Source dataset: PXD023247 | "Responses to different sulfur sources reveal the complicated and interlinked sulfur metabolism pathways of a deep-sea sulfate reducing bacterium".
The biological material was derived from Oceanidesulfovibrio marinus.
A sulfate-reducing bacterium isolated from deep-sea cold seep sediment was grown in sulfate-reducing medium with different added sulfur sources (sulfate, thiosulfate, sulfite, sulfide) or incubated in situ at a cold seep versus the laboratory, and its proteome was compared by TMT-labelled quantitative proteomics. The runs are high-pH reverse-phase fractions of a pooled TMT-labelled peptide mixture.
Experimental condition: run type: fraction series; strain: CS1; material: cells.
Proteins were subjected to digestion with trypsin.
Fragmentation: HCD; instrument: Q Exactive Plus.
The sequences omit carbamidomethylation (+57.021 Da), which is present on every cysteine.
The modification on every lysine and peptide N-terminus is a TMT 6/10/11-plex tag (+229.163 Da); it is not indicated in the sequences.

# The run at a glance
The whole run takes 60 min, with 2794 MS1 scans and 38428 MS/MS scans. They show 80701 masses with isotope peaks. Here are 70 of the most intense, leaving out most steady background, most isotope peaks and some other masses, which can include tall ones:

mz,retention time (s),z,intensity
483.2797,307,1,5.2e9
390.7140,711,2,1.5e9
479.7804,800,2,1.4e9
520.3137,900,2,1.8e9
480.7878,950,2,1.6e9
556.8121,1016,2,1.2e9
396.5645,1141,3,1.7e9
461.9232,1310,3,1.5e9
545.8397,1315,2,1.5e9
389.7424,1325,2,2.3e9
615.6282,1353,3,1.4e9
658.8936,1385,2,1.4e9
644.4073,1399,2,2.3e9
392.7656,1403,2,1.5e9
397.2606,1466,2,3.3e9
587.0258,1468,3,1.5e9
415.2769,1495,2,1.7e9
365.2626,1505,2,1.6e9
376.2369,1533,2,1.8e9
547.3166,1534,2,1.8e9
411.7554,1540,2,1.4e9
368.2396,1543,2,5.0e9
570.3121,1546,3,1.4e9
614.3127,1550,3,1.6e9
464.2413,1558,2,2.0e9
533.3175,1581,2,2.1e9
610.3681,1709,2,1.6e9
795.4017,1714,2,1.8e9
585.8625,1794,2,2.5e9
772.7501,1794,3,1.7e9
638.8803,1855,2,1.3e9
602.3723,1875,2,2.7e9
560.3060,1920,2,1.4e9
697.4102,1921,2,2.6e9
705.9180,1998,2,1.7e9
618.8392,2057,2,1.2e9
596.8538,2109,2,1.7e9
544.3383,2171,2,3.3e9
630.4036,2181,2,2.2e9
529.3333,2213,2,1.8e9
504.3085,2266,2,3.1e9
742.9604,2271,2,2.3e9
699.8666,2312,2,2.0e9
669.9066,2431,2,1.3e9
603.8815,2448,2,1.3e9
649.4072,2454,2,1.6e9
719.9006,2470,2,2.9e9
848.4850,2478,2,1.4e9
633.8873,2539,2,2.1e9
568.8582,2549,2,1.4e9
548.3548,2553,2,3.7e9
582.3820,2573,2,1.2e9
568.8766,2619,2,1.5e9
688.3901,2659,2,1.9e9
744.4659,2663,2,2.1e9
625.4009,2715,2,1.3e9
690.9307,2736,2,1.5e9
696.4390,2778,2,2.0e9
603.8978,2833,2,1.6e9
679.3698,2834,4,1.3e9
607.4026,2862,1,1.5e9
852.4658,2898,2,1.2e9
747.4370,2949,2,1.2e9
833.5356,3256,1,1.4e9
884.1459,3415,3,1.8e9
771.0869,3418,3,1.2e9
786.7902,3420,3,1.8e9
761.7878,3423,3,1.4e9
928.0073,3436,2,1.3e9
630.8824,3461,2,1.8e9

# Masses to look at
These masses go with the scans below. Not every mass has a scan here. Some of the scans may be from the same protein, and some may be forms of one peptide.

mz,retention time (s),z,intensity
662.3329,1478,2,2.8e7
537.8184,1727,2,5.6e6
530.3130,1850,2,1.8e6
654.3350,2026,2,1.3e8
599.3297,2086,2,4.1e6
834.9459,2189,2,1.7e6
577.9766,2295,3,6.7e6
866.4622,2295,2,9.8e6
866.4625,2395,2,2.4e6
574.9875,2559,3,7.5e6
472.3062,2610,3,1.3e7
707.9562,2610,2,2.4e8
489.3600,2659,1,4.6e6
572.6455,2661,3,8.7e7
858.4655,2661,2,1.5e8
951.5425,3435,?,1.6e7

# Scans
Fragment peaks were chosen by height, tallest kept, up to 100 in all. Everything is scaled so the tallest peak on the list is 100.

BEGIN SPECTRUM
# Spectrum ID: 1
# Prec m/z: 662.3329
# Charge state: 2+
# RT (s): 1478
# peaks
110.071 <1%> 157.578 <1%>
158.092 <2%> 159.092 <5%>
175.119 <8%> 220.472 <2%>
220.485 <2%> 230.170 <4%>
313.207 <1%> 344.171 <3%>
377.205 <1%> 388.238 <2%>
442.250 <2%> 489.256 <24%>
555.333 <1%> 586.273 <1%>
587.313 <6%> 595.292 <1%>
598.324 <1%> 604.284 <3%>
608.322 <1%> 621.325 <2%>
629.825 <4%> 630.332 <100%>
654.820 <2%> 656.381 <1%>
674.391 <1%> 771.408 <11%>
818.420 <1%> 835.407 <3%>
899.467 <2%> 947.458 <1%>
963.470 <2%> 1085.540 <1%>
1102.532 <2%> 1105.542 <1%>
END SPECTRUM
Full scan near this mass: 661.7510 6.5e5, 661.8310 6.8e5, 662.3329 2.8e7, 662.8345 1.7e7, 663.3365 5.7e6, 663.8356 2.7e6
Likeliest peptide: M(+15.99)ELTN(+0.98)GAWR (confidence 0.99)
Protein: ABC transporter substrate-binding protein (E8L03_00690, A0ABX6NAA4)
Peak assignments: 630.332 -> precursor-CH4SO 2+, 489.256 -> y4, 771.408 -> b5-CH4SO, 175.119 -> y1, 159.092 -> immonium W, 230.170 -> cleaved tag, 835.407 -> b5, 344.171 -> y2-NH3, 604.284 -> y5, 442.250 -> b2-CH4SO, 899.467 -> b7-CH4SO, 158.092 -> y1-NH3, 963.470 -> b7, 818.420 -> y7, 555.333 -> b3-CH4SO, 656.381 -> b4-CH4SO, 947.458 -> y8, 1085.540 -> b8-CH4SO, 377.205 -> b1

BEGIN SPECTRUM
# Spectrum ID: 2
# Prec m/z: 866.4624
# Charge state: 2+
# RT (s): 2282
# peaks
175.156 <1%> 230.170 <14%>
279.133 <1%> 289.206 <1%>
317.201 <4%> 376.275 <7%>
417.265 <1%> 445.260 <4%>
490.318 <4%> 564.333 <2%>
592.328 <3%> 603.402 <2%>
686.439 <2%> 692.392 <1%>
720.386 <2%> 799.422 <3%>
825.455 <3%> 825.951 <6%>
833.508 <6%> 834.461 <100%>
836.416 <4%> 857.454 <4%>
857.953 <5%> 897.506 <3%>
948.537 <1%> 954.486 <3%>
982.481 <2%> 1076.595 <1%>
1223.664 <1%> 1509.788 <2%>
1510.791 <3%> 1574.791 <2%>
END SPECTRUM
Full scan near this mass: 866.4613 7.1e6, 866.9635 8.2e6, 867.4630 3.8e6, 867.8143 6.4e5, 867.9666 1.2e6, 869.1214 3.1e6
Likeliest peptide: SQFQDFM(+15.99)LNK (confidence 0.99)
Protein: ABC transporter substrate-binding protein (E8L03_00690, A0ABX6NAA4)
Peak assignments: 834.461 -> precursor-CH4SO 2+, 230.170 -> cleaved tag, 376.275 -> y1, 833.508 -> y5-CH4SO, 857.953 -> precursor-NH3 2+, 445.260 -> b2, 317.201 -> b1, 490.318 -> y2, 857.454 -> precursor-H2O 2+, 954.486 -> a6, 592.328 -> b3, 897.506 -> y5, 603.402 -> y3, 720.386 -> b4, 564.333 -> a3, 686.439 -> y4-CH4SO, 982.481 -> b6, 948.537 -> y6-CH4SO, 289.206 -> a1, 1223.664 -> y8-CH4SO, 1076.595 -> y7-CH4SO, 692.392 -> a4, 417.265 -> a2

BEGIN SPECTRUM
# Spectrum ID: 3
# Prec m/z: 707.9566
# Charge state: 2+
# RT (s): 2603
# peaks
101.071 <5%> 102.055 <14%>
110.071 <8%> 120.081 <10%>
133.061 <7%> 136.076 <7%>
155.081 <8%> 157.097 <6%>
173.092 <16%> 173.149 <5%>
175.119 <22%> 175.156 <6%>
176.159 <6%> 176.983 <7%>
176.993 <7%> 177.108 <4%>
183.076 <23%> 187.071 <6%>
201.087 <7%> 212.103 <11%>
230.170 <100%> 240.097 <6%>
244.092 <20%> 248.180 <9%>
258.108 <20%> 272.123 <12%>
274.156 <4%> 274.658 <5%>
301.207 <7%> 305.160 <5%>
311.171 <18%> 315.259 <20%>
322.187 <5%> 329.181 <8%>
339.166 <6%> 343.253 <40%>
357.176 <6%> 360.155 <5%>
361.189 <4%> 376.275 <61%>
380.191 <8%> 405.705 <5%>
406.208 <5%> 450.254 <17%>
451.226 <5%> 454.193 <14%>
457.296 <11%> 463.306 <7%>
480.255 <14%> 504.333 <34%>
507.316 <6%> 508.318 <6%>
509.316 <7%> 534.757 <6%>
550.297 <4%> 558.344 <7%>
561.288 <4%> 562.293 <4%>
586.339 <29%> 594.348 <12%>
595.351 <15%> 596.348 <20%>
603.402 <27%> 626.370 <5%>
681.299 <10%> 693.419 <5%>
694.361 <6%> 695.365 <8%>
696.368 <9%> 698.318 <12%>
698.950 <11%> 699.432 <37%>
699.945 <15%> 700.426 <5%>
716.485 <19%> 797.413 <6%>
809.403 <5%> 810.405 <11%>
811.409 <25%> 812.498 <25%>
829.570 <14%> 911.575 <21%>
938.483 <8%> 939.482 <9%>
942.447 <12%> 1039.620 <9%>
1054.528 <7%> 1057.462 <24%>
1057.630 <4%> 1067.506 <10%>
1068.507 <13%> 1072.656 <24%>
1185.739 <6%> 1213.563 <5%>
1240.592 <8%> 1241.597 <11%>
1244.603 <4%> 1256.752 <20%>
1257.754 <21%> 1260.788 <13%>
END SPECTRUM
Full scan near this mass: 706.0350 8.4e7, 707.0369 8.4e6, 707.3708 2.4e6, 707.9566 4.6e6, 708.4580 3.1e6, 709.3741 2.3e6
Likeliest peptide: INELLVQK (confidence 0.99)
Protein: uroporphyrinogen-III C-methyltransferase (cobA, A0ABX6NLR4)
Peak assignments: 230.170 -> cleaved tag, 376.275 -> y1, 343.253 -> b1, 504.333 -> y2, 586.339 -> b3, 603.402 -> y3, 1072.656 -> y7, 911.575 -> b6, 315.259 -> a1, 716.485 -> y4, 829.570 -> y5, 102.055 -> immonium E, 457.296 -> b2, 698.950 -> precursor-H2O 2+, 558.344 -> a3, 357.176 -> int. NEL, 339.166 -> int. NEL-H2O, 101.071 -> immonium Q

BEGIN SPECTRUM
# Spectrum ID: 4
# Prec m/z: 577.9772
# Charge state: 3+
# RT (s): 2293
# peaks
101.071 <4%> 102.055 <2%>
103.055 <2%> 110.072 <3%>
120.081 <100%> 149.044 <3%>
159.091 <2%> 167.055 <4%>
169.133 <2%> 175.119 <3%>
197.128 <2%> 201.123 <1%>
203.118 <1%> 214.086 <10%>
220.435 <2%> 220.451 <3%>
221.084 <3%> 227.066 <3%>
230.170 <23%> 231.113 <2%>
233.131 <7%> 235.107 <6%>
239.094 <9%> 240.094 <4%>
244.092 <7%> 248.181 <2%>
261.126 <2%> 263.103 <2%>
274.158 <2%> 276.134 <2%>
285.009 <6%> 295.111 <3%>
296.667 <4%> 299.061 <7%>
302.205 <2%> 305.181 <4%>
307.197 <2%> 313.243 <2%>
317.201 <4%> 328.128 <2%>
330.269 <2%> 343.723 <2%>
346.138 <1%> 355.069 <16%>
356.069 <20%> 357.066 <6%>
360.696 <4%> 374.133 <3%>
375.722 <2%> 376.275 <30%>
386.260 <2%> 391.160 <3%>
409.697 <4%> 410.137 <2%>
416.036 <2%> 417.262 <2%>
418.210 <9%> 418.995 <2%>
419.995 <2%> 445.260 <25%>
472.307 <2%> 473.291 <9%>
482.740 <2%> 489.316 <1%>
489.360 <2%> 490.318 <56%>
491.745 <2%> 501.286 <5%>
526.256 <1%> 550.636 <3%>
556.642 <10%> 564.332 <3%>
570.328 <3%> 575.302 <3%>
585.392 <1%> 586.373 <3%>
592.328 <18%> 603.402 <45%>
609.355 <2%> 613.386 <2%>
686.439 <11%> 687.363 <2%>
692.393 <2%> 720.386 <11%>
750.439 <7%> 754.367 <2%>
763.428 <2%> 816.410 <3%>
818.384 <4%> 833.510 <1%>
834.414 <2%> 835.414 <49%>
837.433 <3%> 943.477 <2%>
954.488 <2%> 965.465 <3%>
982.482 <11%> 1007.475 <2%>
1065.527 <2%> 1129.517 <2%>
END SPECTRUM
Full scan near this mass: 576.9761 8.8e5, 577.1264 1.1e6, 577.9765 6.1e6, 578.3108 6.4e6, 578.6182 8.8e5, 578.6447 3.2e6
The same neutral mass as scan 2, in a different charge state and at about the same time. Recurring here: that scan's b1, b2, b3, b4, b6, y1, y2 and y3.
Likeliest peptide: SQFQDFM(+15.99)LNK (confidence 0.99)
Protein: ABC transporter substrate-binding protein (E8L03_00690, A0ABX6NAA4)
Peak assignments: 120.081 -> immonium F, 490.318 -> y2, 835.414 -> b5, 603.402 -> y3, 376.275 -> y1, 445.260 -> b2, 230.170 -> cleaved tag, 592.328 -> b3, 982.482 -> b6, 720.386 -> b4, 686.439 -> y4-CH4SO, 556.642 -> precursor-CH4SO 3+, 473.291 -> y2-NH3, 244.092 -> int. QD, 750.439 -> y4, 233.131 -> int. M(+15.99)L-CO, 235.107 -> int. DF-CO, 818.384 -> b5-NH3, 101.071 -> immonium Q, 317.201 -> b1, 564.332 -> a3, 575.302 -> b3-NH3, 391.160 -> int. FQD, 586.373 -> y3-NH3, 295.111 -> int. FM(+15.99), 410.137 -> int. DFM(+15.99), 954.488 -> a6, 343.723 -> y4-CH4SO 2+, 1129.517 -> b7, 417.262 -> a2, 375.722 -> y4 2+, 261.126 -> int. M(+15.99)L, 692.393 -> a4, 276.134 -> int. QF, 263.103 -> int. DF, 302.205 -> y3 2+, 472.307 -> y2-H2O, 585.392 -> y3-H2O, 833.510 -> y5-CH4SO

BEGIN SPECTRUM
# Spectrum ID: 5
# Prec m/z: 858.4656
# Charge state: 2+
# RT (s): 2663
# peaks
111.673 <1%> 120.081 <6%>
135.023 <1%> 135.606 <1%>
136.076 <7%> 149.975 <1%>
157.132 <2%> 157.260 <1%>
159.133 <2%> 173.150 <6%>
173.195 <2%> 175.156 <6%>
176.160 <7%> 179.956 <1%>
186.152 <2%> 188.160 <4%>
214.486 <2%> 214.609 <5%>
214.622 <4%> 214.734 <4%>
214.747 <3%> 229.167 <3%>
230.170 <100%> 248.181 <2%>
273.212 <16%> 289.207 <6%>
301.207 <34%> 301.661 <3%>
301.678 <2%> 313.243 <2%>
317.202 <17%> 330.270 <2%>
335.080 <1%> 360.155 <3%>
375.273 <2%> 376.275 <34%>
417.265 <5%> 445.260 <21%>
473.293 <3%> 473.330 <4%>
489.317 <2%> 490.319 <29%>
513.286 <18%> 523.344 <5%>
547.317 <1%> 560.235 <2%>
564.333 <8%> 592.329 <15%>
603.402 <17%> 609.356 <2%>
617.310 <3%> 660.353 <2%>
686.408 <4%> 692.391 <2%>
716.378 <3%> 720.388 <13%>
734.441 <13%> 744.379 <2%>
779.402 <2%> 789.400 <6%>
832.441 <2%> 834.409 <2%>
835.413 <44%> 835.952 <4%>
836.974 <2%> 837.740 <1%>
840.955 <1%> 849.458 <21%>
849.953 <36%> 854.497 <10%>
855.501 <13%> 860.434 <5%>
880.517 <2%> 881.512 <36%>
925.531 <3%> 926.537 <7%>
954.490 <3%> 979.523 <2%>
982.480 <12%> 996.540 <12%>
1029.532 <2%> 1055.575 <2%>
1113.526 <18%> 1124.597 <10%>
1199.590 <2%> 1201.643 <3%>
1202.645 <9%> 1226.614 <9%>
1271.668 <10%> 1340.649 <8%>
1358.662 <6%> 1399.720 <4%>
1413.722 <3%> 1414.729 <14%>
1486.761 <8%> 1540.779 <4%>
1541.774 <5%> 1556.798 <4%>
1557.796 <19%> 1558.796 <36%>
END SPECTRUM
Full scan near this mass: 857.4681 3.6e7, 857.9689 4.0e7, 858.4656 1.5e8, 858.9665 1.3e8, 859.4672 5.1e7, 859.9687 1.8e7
Against scan 4, this peptide measures about 15.99 Da lighter. Recurring here: scan 4's b2, b3, b4, b5, b6, y1, y2 and y3. Shifted by that mass: that scan's b7 to 1113.526, y4 to 734.441.
Likeliest peptide: SQFQDFMLNK (confidence 0.99)
Protein: ABC transporter substrate-binding protein (E8L03_00690, A0ABX6NAA4)
Peak assignments: 230.170 -> cleaved tag, 835.413 -> b5, 849.953 -> precursor-NH3 2+, 881.512 -> y5, 376.275 -> y1, 490.319 -> y2, 849.458 -> precursor-H2O 2+, 445.260 -> b2, 1113.526 -> b7, 317.202 -> b1, 603.402 -> y3, 592.329 -> b3, 720.388 -> b4, 734.441 -> y4, 996.540 -> y6, 982.480 -> b6, 1124.597 -> y7, 1271.668 -> y8, 1226.614 -> b8, 564.333 -> a3, 1340.649 -> b9, 289.207 -> a1, 120.081 -> immonium F, 417.265 -> a2, 1399.720 -> y9, 954.490 -> a6, 473.293 -> y2-NH3, 692.391 -> a4

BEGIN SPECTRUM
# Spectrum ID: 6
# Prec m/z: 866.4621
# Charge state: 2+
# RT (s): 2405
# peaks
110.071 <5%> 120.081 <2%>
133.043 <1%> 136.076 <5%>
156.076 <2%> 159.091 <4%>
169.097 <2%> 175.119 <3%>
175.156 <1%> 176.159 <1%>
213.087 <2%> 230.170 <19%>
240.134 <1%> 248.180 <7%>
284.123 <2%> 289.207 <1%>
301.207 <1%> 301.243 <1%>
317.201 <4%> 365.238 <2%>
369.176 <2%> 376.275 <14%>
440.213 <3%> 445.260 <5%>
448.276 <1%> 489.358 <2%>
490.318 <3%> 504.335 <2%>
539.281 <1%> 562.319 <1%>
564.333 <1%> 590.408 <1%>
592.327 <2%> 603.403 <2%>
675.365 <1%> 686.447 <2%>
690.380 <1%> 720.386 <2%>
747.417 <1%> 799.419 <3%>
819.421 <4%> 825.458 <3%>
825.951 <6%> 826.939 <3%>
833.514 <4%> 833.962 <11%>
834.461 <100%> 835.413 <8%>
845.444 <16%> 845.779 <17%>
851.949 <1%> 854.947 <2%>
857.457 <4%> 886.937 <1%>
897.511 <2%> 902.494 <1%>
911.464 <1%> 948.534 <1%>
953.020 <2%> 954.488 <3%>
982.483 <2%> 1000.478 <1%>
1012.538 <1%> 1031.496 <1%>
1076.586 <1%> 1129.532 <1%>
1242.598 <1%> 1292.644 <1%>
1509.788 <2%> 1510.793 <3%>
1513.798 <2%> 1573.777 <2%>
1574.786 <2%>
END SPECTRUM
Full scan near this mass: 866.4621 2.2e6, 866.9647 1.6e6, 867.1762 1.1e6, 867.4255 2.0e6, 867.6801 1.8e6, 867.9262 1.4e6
The same neutral mass as scan 4, at another charge, but 2 min later. Shared peaks include scan 4's b2, b3, b4, b5, b6, y1, y2 and y3.
Likeliest peptide: SQFQDFM(+15.99)LNK (confidence 0.99)
Protein: ABC transporter substrate-binding protein (E8L03_00690, A0ABX6NAA4)
Peak assignments: 834.461 -> precursor-CH4SO 2+, 230.170 -> cleaved tag, 376.275 -> y1, 835.413 -> b5, 445.260 -> b2, 317.201 -> b1, 857.457 -> precursor-H2O 2+, 490.318 -> y2, 954.488 -> a6, 720.386 -> b4, 603.403 -> y3, 120.081 -> immonium F, 592.327 -> b3, 982.483 -> b6, 897.511 -> y5, 948.534 -> y6-CH4SO, 289.207 -> a1, 564.333 -> a3, 1076.586 -> y7-CH4SO, 1292.644 -> b9-CH4SO, 1242.598 -> b8, 1012.538 -> y6

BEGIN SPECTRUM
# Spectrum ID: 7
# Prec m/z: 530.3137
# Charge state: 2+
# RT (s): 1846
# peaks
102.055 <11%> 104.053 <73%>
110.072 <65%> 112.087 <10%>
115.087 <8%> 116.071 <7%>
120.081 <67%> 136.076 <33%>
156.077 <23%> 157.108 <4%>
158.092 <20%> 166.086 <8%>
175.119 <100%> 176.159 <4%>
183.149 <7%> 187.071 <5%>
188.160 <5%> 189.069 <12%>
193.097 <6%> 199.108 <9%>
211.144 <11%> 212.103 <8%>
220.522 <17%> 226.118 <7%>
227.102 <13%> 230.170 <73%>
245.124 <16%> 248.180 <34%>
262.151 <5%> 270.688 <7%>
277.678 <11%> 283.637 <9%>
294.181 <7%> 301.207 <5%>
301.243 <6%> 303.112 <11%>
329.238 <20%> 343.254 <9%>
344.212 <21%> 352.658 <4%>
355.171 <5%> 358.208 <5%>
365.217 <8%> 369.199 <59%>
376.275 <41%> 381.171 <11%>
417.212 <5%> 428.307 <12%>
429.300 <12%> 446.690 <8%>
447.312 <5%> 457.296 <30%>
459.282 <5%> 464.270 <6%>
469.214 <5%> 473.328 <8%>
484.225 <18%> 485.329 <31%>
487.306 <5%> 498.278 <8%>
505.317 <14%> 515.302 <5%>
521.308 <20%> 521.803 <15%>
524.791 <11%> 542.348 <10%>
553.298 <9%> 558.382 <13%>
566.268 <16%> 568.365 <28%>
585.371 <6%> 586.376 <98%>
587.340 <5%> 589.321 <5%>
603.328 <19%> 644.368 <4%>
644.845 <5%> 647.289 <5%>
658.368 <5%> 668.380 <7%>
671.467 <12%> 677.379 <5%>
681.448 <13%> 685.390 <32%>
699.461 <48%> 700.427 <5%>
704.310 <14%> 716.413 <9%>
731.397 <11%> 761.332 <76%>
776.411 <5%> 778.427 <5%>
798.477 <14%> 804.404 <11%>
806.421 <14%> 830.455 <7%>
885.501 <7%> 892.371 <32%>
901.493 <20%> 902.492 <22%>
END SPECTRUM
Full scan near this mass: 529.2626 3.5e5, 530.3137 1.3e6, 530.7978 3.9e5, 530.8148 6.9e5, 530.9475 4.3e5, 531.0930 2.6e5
Likeliest peptide: NLPMISR (confidence 0.95)
Protein: uroporphyrinogen-III C-methyltransferase (cobA, A0ABX6NLR4)
Peak assignments: 175.119 -> y1, 230.170 -> cleaved tag, 104.053 -> immonium M, 685.390 -> b4, 457.296 -> b2, 344.212 -> b1, 521.308 -> precursor-H2O 2+, 158.092 -> y1-NH3, 603.328 -> y5, 245.124 -> y2-NH3, 521.803 -> precursor-NH3 2+, 798.477 -> b5, 429.300 -> a2, 112.087 -> immonium R-NH3, 716.413 -> y6, 885.501 -> b6, 262.151 -> y2, 358.208 -> y3-NH3, 157.108 -> y1-H2O

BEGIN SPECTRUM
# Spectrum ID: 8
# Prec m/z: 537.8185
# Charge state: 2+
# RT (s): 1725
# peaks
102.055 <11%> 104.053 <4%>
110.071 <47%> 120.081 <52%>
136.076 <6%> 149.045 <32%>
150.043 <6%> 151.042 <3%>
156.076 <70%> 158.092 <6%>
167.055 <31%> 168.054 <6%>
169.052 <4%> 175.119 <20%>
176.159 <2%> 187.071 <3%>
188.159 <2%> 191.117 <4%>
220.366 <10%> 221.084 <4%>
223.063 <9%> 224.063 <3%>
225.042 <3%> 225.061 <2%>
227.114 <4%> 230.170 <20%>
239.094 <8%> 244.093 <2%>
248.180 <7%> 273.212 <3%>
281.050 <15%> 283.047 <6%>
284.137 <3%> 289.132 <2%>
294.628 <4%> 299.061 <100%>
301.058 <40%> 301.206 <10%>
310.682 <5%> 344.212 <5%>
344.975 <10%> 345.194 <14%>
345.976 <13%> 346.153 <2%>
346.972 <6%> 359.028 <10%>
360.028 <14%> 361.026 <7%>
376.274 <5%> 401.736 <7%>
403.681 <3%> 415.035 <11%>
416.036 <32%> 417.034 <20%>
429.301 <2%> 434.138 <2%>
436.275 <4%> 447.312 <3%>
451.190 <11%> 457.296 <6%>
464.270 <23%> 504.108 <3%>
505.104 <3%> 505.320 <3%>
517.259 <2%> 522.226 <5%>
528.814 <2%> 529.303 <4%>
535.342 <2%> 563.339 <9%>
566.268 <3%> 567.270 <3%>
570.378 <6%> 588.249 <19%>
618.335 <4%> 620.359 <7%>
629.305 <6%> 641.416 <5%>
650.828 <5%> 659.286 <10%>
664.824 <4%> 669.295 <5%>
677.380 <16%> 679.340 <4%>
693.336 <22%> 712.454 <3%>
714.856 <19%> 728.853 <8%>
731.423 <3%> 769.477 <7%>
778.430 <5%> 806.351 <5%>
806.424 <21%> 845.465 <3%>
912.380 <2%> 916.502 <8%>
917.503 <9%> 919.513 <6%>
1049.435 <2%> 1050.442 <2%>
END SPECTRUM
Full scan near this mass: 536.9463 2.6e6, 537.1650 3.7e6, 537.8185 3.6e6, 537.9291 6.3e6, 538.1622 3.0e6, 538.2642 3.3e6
Likeliest peptide: NLIAAGMR (confidence 0.90)
Protein: uroporphyrinogen-III C-methyltransferase (cobA, A0ABX6NLR4)
Peak assignments: 175.119 -> y1, 230.170 -> cleaved tag, 769.477 -> b6, 158.092 -> y1-NH3, 457.296 -> b2, 570.378 -> b3, 641.416 -> b4, 344.212 -> b1, 529.303 -> precursor-NH3 2+, 618.335 -> y6, 104.053 -> immonium M, 731.423 -> y7, 712.454 -> b5, 528.814 -> precursor-H2O 2+, 346.153 -> y3-NH3, 429.301 -> a2, 289.132 -> y2-NH3

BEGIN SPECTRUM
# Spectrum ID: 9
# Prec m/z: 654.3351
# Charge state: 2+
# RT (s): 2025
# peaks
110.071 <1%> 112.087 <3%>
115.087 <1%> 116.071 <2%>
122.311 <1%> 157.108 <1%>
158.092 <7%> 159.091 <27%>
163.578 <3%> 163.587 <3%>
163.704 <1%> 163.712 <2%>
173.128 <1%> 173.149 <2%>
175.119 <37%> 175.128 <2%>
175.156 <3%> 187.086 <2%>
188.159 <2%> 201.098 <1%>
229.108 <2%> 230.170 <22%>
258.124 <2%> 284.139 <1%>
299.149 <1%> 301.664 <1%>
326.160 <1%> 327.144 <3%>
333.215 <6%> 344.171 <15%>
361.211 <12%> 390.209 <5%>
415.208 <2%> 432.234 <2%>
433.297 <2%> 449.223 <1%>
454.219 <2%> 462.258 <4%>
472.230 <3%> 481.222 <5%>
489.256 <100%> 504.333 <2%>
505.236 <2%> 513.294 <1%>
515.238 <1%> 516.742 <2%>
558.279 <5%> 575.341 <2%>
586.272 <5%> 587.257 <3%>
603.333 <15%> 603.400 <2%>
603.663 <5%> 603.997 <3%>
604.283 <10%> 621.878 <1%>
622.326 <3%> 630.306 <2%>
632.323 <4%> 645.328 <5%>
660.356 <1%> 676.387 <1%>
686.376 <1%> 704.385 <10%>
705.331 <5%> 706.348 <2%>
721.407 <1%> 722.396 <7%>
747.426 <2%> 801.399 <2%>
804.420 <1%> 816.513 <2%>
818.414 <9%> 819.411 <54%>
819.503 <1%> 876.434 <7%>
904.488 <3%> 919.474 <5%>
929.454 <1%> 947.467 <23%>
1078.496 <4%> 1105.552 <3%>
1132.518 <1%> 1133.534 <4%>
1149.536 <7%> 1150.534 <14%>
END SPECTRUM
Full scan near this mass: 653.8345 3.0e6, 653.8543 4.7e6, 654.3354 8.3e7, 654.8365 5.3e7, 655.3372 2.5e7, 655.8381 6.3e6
Against scan 1, this peptide measures about 16.00 Da lighter. Recurring here: that scan's y1, y4, y5 and y7. Moved by the same mass: scan 1's b1 to 361.211, b5 to 819.411, b7 to 947.467.
Likeliest peptide: MELTN(+0.98)GAWR (confidence 0.99)
Protein: ABC transporter substrate-binding protein (E8L03_00690, A0ABX6NAA4)
Peak assignments: 489.256 -> y4, 819.411 -> b5, 175.119 -> y1, 159.091 -> immonium W, 947.467 -> b7, 230.170 -> cleaved tag, 603.333 -> b3, 344.171 -> y2-NH3, 361.211 -> b1, 604.283 -> y5, 704.385 -> b4, 818.414 -> y7, 158.092 -> y1-NH3, 876.434 -> b6, 333.215 -> a1, 645.328 -> precursor-H2O 2+, 705.331 -> y6, 919.474 -> a7, 462.258 -> a2, 112.087 -> immonium R-NH3, 587.257 -> y5-NH3, 472.230 -> y4-NH3, 575.341 -> a3, 415.208 -> y3-NH3, 801.399 -> b5-H2O, 258.124 -> int. AW, 432.234 -> y3, 686.376 -> b4-H2O, 676.387 -> a4, 929.454 -> b7-H2O, 157.108 -> y1-H2O

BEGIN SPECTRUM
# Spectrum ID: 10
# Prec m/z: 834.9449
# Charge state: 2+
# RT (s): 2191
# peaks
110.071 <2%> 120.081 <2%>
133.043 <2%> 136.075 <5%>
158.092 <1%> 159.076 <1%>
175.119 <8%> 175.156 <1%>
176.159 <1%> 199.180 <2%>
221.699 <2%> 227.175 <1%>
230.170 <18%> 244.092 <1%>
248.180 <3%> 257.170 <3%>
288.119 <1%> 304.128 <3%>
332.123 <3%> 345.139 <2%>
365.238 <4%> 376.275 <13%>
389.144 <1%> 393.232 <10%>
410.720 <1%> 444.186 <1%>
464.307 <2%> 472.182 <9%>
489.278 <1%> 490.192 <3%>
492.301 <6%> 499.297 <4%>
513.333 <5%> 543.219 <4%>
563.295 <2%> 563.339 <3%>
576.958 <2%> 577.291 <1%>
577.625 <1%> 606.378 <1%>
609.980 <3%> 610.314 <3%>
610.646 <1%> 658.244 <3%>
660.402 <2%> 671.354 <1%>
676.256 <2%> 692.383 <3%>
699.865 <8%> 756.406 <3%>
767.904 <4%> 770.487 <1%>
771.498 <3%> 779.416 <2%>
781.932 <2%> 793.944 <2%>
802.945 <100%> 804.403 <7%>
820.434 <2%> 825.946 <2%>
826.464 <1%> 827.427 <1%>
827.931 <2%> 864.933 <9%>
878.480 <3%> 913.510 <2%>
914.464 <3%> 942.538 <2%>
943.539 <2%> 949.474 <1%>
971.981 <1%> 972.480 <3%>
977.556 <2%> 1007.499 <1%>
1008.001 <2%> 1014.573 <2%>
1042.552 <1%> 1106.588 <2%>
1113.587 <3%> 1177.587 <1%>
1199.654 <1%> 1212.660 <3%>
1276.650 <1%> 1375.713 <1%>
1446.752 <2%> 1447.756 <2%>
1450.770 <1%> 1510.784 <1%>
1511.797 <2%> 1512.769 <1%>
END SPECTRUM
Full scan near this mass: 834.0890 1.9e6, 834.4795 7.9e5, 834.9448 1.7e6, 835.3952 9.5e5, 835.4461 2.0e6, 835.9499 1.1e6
Likeliest peptide: YVAESVVEGM(+15.99)LAR (confidence 0.99)
Protein: uroporphyrinogen-III C-methyltransferase (cobA, A0ABX6NLR4)
Peak assignments: 802.945 -> precursor-CH4SO 2+, 230.170 -> cleaved tag, 393.232 -> b1, 175.119 -> y1, 492.301 -> b2, 136.075 -> immonium Y, 365.238 -> a1, 499.297 -> y5-CH4SO, 692.383 -> b4, 1113.587 -> y11-CH4SO, 563.339 -> b3, 878.480 -> b6, 1212.660 -> y12-CH4SO, 1106.588 -> b8, 825.946 -> precursor-H2O 2+, 977.556 -> b7, 563.295 -> y5, 464.307 -> a2, 913.510 -> y9-CH4SO, 779.416 -> b5, 1177.587 -> y11, 1042.552 -> y10-CH4SO, 1276.650 -> y12, 158.092 -> y1-NH3

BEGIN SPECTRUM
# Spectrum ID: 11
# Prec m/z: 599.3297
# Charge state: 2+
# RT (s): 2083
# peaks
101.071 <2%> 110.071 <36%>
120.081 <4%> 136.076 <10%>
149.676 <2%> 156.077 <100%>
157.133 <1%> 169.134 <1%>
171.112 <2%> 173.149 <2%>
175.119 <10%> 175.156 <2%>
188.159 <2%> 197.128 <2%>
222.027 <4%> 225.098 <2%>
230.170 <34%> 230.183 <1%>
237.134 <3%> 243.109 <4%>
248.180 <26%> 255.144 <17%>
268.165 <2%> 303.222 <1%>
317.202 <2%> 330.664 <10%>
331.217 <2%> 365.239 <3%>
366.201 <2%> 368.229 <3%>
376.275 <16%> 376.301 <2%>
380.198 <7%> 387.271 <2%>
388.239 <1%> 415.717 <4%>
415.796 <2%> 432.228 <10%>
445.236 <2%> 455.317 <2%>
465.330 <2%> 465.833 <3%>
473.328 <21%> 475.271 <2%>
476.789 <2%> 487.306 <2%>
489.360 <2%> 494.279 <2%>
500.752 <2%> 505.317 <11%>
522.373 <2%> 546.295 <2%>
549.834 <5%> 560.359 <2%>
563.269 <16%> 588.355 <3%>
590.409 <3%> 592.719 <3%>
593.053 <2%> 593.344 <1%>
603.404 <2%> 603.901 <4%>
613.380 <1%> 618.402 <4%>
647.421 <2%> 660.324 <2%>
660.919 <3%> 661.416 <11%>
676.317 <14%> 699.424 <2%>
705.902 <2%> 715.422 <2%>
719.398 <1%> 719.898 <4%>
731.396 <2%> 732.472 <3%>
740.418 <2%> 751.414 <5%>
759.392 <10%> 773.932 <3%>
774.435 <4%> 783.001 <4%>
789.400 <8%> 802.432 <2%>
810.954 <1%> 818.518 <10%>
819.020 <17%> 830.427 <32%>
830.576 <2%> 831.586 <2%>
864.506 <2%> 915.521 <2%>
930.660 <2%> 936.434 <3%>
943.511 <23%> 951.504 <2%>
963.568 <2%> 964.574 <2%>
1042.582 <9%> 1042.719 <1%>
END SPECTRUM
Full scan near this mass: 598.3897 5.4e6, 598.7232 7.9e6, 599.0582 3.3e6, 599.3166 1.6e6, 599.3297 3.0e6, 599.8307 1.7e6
Likeliest peptide: SDMPVALVH (confidence 0.99)
Protein: uroporphyrinogen-III C-methyltransferase (cobA, A0ABX6NLR4)
Peak assignments: 156.077 -> y1, 110.071 -> immonium H, 230.170 -> cleaved tag, 830.427 -> b6, 943.511 -> b7, 255.144 -> y2, 563.269 -> b3, 432.228 -> b2, 759.392 -> b5, 1042.582 -> b8, 237.134 -> y2-H2O, 368.229 -> y3, 731.396 -> a5, 915.521 -> a7, 660.324 -> b4, 197.128 -> int. PV, 317.202 -> b1, 171.112 -> int. VA, 802.432 -> a6, 268.165 -> int. PVA, 169.134 -> int. PV-CO

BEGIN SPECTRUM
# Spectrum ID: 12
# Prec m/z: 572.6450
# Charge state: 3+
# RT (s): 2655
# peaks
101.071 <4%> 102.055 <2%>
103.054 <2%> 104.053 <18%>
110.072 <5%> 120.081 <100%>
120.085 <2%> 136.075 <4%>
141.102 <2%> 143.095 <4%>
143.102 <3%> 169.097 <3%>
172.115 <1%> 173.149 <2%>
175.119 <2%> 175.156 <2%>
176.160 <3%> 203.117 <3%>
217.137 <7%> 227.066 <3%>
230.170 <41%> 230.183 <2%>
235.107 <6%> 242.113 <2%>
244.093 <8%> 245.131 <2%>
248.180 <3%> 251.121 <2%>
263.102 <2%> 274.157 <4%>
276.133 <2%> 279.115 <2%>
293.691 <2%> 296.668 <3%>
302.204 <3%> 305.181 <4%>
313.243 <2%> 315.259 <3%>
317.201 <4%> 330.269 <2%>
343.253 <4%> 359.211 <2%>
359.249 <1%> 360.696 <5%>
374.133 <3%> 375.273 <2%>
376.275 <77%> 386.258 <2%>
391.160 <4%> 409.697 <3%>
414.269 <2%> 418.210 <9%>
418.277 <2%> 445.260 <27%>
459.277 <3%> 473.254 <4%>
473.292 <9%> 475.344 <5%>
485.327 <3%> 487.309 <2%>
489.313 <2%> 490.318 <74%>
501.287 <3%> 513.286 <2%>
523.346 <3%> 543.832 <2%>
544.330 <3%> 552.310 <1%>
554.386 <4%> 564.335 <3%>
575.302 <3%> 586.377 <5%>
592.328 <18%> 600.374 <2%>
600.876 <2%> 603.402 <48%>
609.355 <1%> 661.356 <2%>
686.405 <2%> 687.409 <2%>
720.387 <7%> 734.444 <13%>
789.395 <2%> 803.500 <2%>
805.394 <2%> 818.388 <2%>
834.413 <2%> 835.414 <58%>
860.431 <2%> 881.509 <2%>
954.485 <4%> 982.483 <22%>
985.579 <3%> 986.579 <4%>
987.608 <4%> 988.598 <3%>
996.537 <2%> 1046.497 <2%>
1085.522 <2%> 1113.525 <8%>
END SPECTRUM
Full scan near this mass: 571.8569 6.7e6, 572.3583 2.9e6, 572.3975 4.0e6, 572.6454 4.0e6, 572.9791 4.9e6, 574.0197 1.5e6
Same neutral mass as scan 5, in a different charge state and at about the same time. The peaks in common include scan 5's b6, b7, y1, y2, y3, y4, y5 and y6.
Likeliest peptide: SQFQDFMLNK (confidence 0.99)
Protein: ABC transporter substrate-binding protein (E8L03_00690, A0ABX6NAA4)
Peak assignments: 120.081 -> immonium F, 376.275 -> y1, 490.318 -> y2, 835.414 -> b5, 603.402 -> y3, 230.170 -> cleaved tag, 445.260 -> b2, 982.483 -> b6, 104.053 -> immonium M, 592.328 -> b3, 734.444 -> y4, 473.292 -> y2-NH3, 244.093 -> int. QD, 1113.525 -> b7, 217.137 -> int. ML-CO, 720.387 -> b4, 235.107 -> int. DF-CO, 586.377 -> y3-NH3, 391.160 -> int. FQD, 954.485 -> a6, 101.071 -> immonium Q, 317.201 -> b1, 564.335 -> a3, 575.302 -> b3-NH3, 302.204 -> y3 2+, 251.121 -> int. FM-CO, 263.102 -> int. DF, 881.509 -> y5, 276.133 -> int. QF, 245.131 -> int. ML, 293.691 -> y3-NH3 2+, 996.537 -> y6, 359.211 -> y4-NH3 2+, 818.388 -> b5-NH3, 279.115 -> int. FM, 1085.522 -> a7, 359.249 -> y1-NH3

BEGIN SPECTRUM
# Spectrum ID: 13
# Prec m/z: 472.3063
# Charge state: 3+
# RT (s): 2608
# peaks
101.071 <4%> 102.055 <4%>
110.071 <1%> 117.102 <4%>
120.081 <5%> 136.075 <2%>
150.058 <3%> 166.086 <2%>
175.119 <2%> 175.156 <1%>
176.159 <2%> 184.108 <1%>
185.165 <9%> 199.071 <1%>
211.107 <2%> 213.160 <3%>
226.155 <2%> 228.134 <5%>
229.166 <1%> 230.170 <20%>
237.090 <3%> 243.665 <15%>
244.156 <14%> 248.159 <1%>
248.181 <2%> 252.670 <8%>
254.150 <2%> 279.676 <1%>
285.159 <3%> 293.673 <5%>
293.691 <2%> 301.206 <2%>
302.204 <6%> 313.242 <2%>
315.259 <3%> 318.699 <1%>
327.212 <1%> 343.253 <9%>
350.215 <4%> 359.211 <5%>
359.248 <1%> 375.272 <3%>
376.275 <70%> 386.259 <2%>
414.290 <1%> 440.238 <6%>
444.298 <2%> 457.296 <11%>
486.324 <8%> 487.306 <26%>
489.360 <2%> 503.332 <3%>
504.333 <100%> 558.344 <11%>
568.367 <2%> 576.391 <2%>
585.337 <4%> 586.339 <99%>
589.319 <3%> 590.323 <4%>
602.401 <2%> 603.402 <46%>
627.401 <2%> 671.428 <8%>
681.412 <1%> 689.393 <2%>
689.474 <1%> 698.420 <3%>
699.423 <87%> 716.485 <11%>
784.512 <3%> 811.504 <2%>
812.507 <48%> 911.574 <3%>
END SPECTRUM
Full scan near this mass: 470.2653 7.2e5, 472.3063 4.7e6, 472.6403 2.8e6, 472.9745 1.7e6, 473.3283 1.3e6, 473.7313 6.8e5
The same neutral mass as scan 3, at another charge and at about the same time. Shared peaks include scan 3's b1, b2, b3, b6, y1, y2, y3 and y4.
Likeliest peptide: INELLVQK (confidence 0.99)
Protein: uroporphyrinogen-III C-methyltransferase (cobA, A0ABX6NLR4)
Peak assignments: 504.333 -> y2, 586.339 -> b3, 699.423 -> b4, 376.275 -> y1, 812.507 -> b5, 603.402 -> y3, 487.306 -> y2-NH3, 230.170 -> cleaved tag, 244.156 -> y2-NH3 2+, 457.296 -> b2, 716.485 -> y4, 558.344 -> a3, 343.253 -> b1, 185.165 -> int. LV-CO, 671.428 -> a4, 252.670 -> y2 2+, 486.324 -> y2-H2O, 302.204 -> y3 2+, 228.134 -> int. VQ, 101.071 -> immonium Q, 102.055 -> immonium E, 784.512 -> a5, 315.259 -> a1, 911.574 -> b6, 213.160 -> int. LV, 293.691 -> y3-NH3 2+, 681.412 -> b4-H2O, 359.248 -> y1-NH3

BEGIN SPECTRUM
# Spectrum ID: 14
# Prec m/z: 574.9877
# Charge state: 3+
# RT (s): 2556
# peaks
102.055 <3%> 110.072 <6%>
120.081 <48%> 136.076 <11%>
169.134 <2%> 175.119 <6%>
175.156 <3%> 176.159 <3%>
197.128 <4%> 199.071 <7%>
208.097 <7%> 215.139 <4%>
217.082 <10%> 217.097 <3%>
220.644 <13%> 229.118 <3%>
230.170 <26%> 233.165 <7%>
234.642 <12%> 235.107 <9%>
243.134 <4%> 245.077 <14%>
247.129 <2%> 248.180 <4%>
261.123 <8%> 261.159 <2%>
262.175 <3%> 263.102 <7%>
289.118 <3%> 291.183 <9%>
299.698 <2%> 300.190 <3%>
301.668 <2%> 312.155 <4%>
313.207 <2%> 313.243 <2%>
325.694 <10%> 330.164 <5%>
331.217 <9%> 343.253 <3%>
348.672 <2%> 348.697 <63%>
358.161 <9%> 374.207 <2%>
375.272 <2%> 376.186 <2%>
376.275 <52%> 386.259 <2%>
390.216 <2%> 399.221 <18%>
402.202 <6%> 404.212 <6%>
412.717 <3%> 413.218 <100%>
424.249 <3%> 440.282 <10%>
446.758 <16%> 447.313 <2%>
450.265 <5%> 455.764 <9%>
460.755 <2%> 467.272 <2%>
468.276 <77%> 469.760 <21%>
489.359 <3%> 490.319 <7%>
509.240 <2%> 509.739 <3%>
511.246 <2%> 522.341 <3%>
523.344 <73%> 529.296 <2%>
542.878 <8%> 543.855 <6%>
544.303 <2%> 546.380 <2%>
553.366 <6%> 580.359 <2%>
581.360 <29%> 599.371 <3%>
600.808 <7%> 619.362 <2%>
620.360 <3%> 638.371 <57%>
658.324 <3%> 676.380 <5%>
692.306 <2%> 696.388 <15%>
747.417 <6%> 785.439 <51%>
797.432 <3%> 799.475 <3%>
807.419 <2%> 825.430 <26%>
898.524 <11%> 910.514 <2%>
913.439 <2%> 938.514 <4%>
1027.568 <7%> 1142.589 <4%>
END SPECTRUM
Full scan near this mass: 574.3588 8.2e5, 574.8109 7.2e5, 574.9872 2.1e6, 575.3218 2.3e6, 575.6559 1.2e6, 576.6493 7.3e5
Likeliest peptide: THIN(+0.98)EIFDFK (confidence 0.99)
Protein: ABC transporter substrate-binding protein (E8L03_00690, A0ABX6NAA4)
Peak assignments: 413.218 -> b5 2+, 468.276 -> b2, 523.344 -> y2, 348.697 -> b4 2+, 638.371 -> y3, 376.275 -> y1, 785.439 -> y4, 120.081 -> immonium F, 581.360 -> b3, 230.170 -> cleaved tag, 825.430 -> b5, 469.760 -> b6 2+, 696.388 -> b4, 245.077 -> int. N(+0.98)E, 234.642 -> b2 2+, 898.524 -> y5, 217.082 -> int. N(+0.98)E-CO, 440.282 -> a2, 358.161 -> int. IN(+0.98)E, 291.183 -> b3 2+, 331.217 -> b1, 235.107 -> int. FD-CO, 263.102 -> int. FD, 1027.568 -> y6, 233.165 -> int. IF-CO, 600.808 -> b8 2+, 404.212 -> b5-H2O 2+, 553.366 -> a3, 110.072 -> immonium H, 450.265 -> b2-H2O, 215.139 -> int. EI-CO, 243.134 -> int. EI, 938.514 -> b6, 1142.589 -> y7, 229.118 -> int. IN(+0.98), 797.432 -> a5, 620.360 -> y3-H2O, 262.175 -> y2 2+, 102.055 -> immonium E, 460.755 -> b6-H2O 2+, 261.159 -> int. IF, 807.419 -> b5-H2O, 376.186 -> int. IFD, 910.514 -> a6

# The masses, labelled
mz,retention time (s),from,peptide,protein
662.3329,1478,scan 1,M(+15.99)ELTN(+0.98)GAWR,ABC transporter substrate-binding protein (A0ABX6NAA4)
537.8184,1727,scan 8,NLIAAGMR,cobA
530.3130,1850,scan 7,NLPMISR,cobA
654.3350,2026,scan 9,MELTN(+0.98)GAWR,ABC transporter substrate-binding protein (A0ABX6NAA4)
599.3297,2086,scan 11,SDMPVALVH,cobA
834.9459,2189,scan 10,YVAESVVEGM(+15.99)LAR,cobA
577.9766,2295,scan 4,SQFQDFM(+15.99)LNK,ABC transporter substrate-binding protein (A0ABX6NAA4)
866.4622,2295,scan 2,SQFQDFM(+15.99)LNK,ABC transporter substrate-binding protein (A0ABX6NAA4)
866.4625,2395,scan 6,SQFQDFM(+15.99)LNK,ABC transporter substrate-binding protein (A0ABX6NAA4)
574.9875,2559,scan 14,THIN(+0.98)EIFDFK,ABC transporter substrate-binding protein (A0ABX6NAA4)
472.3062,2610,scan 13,INELLVQK,cobA
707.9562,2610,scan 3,INELLVQK,cobA
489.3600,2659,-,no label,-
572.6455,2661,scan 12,SQFQDFMLNK,ABC transporter substrate-binding protein (A0ABX6NAA4)
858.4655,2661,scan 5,SQFQDFMLNK,ABC transporter substrate-binding protein (A0ABX6NAA4)
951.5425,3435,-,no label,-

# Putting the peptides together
- Scans 1, 2, 4, 5, 6, 9, 12 and 14: 3 peptides of ABC transporter substrate-binding protein (E8L03_00690, A0ABX6NAA4). These scans cover residues 63-72, 150-158 and 175-184 of its 204 residues.
- Scans 3, 7, 8, 10, 11 and 13: 5 peptides of uroporphyrinogen-III C-methyltransferase (cobA, A0ABX6NLR4). These scans cover residues 67-74, 174-197 and 362-374 of its 505 residues.